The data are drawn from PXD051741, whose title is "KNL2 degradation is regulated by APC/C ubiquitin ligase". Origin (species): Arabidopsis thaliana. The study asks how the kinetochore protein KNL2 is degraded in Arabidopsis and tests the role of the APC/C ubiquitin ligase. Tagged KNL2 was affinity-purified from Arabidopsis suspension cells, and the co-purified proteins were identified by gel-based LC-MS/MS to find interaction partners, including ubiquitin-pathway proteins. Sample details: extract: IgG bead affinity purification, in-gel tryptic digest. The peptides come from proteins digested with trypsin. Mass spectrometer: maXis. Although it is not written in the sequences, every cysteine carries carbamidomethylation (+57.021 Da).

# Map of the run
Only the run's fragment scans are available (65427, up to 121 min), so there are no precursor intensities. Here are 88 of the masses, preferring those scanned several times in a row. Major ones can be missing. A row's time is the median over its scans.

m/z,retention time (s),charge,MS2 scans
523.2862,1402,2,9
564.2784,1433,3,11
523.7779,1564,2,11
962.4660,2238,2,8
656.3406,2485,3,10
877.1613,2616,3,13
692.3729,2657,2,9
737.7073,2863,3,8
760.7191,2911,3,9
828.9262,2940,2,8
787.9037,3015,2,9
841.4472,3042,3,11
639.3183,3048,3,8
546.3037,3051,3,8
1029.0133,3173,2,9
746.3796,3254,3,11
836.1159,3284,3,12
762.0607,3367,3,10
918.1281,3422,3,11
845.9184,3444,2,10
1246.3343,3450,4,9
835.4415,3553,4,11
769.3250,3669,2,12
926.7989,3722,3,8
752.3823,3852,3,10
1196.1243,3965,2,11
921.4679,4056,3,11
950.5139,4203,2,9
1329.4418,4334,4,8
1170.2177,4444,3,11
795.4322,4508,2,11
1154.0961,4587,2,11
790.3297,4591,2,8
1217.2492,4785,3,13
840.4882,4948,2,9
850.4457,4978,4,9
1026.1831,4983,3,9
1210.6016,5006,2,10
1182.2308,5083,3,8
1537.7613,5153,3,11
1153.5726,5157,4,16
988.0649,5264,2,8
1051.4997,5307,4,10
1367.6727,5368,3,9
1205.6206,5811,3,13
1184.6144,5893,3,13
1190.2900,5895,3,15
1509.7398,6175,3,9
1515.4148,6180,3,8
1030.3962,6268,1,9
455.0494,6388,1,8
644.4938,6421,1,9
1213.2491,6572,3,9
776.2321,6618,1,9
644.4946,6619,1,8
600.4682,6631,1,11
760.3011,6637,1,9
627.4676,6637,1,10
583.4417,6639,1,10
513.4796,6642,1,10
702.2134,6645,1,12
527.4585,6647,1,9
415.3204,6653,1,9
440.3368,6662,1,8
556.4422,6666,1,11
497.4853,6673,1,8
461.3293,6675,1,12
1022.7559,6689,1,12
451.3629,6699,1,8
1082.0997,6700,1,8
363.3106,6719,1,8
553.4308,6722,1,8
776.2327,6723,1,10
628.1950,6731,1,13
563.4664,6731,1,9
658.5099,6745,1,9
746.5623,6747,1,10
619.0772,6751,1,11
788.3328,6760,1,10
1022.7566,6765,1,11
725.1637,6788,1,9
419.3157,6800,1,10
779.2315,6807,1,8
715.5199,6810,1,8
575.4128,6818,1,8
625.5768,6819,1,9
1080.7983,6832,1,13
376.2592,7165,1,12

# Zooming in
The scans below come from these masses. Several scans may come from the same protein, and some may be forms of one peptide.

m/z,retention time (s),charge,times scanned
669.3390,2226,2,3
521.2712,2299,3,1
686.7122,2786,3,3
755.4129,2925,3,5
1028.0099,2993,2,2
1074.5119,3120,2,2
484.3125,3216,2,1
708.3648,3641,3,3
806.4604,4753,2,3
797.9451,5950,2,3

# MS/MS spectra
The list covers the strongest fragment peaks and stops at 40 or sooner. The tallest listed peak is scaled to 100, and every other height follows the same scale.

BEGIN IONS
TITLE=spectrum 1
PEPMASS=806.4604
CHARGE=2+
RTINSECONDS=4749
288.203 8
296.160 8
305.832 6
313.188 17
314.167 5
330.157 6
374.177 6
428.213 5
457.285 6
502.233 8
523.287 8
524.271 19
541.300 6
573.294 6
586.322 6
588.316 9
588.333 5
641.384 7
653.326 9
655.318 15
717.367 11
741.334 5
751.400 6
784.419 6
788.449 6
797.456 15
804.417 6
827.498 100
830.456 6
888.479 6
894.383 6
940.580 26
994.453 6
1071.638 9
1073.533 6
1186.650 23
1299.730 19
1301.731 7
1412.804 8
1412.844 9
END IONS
Assignments: 288.20: y2, 296.16: b3-17, 313.19: b3, 523.29: b5-18, 524.27: b5-17, 541.30: b5, 655.32: b6-17, 797.46: precursor-18^2+, 827.50: y7, 940.58: y8, 1071.64: y9, 1186.65: y10, 1299.73: y11, 1412.80: y12
Possible sequences: {"QALLDMLPILTDLR": "99%"}
Source protein: Syndetin (At2g27900, A0A178VVF6)

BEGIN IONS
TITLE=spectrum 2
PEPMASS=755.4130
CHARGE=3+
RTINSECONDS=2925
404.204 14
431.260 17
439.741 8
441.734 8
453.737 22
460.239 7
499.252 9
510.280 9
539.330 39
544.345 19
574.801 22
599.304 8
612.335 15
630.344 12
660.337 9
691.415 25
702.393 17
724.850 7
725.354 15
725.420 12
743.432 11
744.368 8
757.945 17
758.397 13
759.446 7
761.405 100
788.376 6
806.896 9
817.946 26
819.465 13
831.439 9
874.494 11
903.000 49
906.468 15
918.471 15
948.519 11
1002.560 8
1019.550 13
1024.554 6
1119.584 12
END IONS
Assignments: 460.24: b5, 499.25: b6-18, 612.34: b7-18, 630.34: b7, 725.42: b8-18, 743.43: b8, 761.41: y14^2+, 817.95: y15^2+, 831.44: b17-18^2+, 874.49: y16^2+, 903.00: y17^2+, 1024.55: b11
Possible sequences: {"SATSLGLLPSPSISDRPEIPAR": "60%", "other": "40%"}
Source protein: Syndetin (At2g27900, A0A178VVF6), if the peptide is right

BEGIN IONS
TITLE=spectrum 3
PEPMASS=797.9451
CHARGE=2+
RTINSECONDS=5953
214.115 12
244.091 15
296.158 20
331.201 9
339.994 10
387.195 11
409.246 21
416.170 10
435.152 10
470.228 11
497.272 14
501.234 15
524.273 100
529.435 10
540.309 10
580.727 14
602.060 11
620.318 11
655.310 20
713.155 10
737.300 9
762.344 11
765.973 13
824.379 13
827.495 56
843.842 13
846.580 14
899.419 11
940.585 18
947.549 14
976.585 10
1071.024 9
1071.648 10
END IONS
Relative to scan 1, the neutral mass is about 17.03 Da lighter. Recurring here: that scan's y7 and y8. Shifted by that mass: that scan's b3 to 296.16, b5 to 524.27.
Assignments: 296.16: b3, 409.25: b4, 524.27: b5, 655.31: b6, 827.50: y7, 940.59: y8
Possible sequences: {"(pyro)-QALLDMLPILTDLR": "90%"}
Source protein: Syndetin (At2g27900, A0A178VVF6)

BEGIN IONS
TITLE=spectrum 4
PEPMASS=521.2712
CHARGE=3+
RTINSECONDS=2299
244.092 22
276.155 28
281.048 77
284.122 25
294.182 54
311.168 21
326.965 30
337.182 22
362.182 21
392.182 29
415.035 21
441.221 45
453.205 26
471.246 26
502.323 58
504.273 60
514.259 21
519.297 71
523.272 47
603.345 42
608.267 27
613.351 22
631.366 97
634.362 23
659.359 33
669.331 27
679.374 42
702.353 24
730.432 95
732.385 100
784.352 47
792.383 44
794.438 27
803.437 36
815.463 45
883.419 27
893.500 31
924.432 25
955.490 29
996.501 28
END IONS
Assignments: 441.22: y3, 453.21: b4, 669.33: y5, 679.37: b6, 784.35: y6, 883.42: y7, 996.50: y8
Possible sequences: {"DVTHIIVDEVHER": "99%"}
Source protein: DExH-box ATP-dependent RNA helicase DExH4, chloroplastic (At1g58050, Q9C6G0) (or a close relative)

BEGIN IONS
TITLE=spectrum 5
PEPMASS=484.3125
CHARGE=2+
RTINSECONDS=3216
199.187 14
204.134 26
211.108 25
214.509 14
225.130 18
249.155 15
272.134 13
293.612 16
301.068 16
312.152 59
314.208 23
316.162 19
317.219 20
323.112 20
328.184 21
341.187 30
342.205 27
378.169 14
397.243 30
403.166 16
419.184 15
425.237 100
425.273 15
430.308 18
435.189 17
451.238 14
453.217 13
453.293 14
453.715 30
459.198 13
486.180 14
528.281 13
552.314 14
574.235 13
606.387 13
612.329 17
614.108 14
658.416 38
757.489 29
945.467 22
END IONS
Assignments: 204.13: y2, 317.22: y3, 342.21: DLL internal, 397.24: a4, 425.24: b4, 430.31: y4, 658.42: y6, 757.49: y7
Possible sequences: {"LPVDLLIGK": "99%"}
Source protein: DExH-box ATP-dependent RNA helicase DExH4, chloroplastic (At1g58050, Q9C6G0)

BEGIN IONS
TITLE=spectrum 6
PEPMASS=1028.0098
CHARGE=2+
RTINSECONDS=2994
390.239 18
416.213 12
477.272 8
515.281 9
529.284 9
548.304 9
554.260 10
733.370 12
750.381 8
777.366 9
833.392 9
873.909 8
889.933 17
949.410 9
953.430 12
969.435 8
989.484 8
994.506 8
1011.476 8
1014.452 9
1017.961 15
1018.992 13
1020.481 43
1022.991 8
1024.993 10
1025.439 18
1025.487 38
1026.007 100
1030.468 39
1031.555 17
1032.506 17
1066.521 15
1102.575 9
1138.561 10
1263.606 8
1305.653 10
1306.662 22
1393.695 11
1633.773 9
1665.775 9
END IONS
Assignments: 390.24: b3, 548.30: b5, 833.39: y17^2+, 889.93: y18^2+, 953.43: y9, 989.48: b10, 1018.99: precursor-18^2+, 1066.52: y10, 1102.58: b11, 1305.65: y13, 1665.78: y17
Possible sequences: {"YLLASDSPAALSSDTSITDK": "90%"}
Source protein: DExH-box ATP-dependent RNA helicase DExH4, chloroplastic (At1g58050, Q9C6G0)

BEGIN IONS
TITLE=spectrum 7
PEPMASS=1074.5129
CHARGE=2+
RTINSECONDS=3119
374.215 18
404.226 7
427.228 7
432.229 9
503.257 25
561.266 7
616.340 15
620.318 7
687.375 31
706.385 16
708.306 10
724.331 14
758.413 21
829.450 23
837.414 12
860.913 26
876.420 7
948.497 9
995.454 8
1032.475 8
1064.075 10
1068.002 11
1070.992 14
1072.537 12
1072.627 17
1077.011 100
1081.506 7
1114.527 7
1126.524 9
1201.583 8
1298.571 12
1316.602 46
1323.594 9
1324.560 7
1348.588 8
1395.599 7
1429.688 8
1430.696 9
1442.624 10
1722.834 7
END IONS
Assignments: 706.39: b6, 1442.62: y12
Possible sequences: {"HILENVPDDESELAYFEK": "60%", "other": "40%"}
Source protein: Syndetin (At2g27900, A0A178VVF6), if the peptide is right

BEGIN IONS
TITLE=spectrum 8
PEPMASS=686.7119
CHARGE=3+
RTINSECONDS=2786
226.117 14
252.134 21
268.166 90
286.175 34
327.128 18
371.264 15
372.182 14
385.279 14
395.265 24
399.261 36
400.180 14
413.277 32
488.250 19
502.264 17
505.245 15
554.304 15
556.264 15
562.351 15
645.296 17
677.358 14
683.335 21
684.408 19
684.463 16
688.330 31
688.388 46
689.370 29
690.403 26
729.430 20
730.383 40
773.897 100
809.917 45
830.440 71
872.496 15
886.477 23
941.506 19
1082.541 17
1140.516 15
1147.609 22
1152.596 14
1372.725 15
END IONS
Assignments: 226.12: PGA internal, 268.17: y4^2+, 286.18: b3, 371.26: a4, 399.26: b4, 413.28: SVLL internal, 730.38: y14^2+, 773.90: y15^2+, 830.44: y16^2+, 872.50: y7, 1147.61: y10, 1372.73: y13
Possible sequences: {"VSVLLSSPGASSTSIHQFLK": "90%"}
Source protein: Syndetin (At2g27900, A0A178VVF6)

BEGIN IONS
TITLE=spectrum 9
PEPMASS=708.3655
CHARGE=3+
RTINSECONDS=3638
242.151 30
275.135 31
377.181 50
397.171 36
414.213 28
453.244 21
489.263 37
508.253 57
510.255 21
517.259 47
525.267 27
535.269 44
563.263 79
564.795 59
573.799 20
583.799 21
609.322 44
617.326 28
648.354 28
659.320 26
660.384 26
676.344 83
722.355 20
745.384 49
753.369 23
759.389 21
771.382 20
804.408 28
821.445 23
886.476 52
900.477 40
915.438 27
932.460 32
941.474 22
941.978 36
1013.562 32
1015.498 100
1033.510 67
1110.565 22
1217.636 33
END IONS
Assignments: 242.15: b2, 900.48: y8, 941.47: y16^2+, 941.98: y16^2+ M+1, 1013.56: y9
Possible sequences: {"IQSFFMQEVISETHSVLK": "60%", "other": "40%"}
Source protein: Syndetin (At2g27900, A0A178VVF6), if the peptide is right

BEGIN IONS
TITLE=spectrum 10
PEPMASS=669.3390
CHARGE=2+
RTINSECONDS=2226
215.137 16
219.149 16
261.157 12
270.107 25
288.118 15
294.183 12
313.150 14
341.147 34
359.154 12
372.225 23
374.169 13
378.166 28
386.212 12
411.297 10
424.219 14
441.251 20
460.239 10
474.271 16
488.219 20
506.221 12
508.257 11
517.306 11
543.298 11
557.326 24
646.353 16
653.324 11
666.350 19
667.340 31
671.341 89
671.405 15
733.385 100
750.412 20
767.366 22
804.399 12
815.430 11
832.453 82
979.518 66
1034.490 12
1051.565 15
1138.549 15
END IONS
Assignments: 215.14: TL internal, 270.11: b3-18, 288.12: b3, 341.15: b4-18, 359.15: b4, 488.22: b5-18, 506.22: b5, 517.31: y4, 646.35: y5, 733.39: y6, 815.43: y7-17, 832.45: y7, 979.52: y8
Possible sequences: {"ESAAFVSETLQR": "99%"}
Source protein: Syndetin (At2g27900, A0A178VVF6)

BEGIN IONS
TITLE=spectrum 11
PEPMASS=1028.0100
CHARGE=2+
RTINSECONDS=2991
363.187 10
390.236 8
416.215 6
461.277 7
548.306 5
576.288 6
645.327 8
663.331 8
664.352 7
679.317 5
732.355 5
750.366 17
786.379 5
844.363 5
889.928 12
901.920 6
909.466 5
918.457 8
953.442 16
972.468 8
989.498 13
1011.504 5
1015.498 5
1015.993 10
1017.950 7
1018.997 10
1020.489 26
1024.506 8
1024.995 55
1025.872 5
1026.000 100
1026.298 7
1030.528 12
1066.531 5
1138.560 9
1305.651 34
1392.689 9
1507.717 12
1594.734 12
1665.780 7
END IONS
Same precursor as scan 6 and at about the same time. The peaks in common include that scan's b3, b5, b10, y9, y10, y13, y17 and y18^2+.
Assignments: 363.19: y3, 390.24: b3, 461.28: b4, 548.31: b5, 645.33: b6-18, 663.33: b6, 664.35: y6, 732.36: b7-18, 750.37: b7, 889.93: y18^2+, 918.46: b9, 953.44: y9, 989.50: b10, 1019.00: precursor-18^2+, 1066.53: y10, 1305.65: y13, 1392.69: y14, 1507.72: y15, 1594.73: y16, 1665.78: y17
Possible sequences: {"YLLASDSPAALSSDTSITDK": "99%"}
Source protein: DExH-box ATP-dependent RNA helicase DExH4, chloroplastic (At1g58050, Q9C6G0)

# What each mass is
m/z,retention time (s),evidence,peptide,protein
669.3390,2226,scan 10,ESAAFVSETLQR,Syndetin (A0A178VVF6)
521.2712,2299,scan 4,DVTHIIVDEVHER,At1g58050 (or a close relative)
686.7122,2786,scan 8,VSVLLSSPGASSTSIHQFLK,Syndetin (A0A178VVF6)
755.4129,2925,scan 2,SATSLGLLPSPSISDRPEIPAR (uncertain),"Syndetin (A0A178VVF6), if the peptide is right"
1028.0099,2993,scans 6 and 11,YLLASDSPAALSSDTSITDK,At1g58050
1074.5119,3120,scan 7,HILENVPDDESELAYFEK (uncertain),"Syndetin (A0A178VVF6), if the peptide is right"
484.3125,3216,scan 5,LPVDLLIGK,At1g58050
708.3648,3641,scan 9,IQSFFMQEVISETHSVLK (uncertain),"Syndetin (A0A178VVF6), if the peptide is right"
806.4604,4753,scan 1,QALLDMLPILTDLR,Syndetin (A0A178VVF6)
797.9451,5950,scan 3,(pyro)-QALLDMLPILTDLR,Syndetin (A0A178VVF6)

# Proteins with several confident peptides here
- Scans 1, 3, 8 and 10: 3 peptides of Syndetin (At2g27900, A0A178VVF6). These scans cover residues 242-255, 511-522 and 535-554 of its 1124 residues. Scans 2, 7 and 9 may belong here too.
- Scans 4, 5, 6 and 11: 3 peptides of DExH-box ATP-dependent RNA helicase DExH4, chloroplastic (At1g58050, Q9C6G0). These scans cover residues 715-727, 801-820 and 1092-1100 of its 1417 residues. 1 of the peptides could also come from a close relative.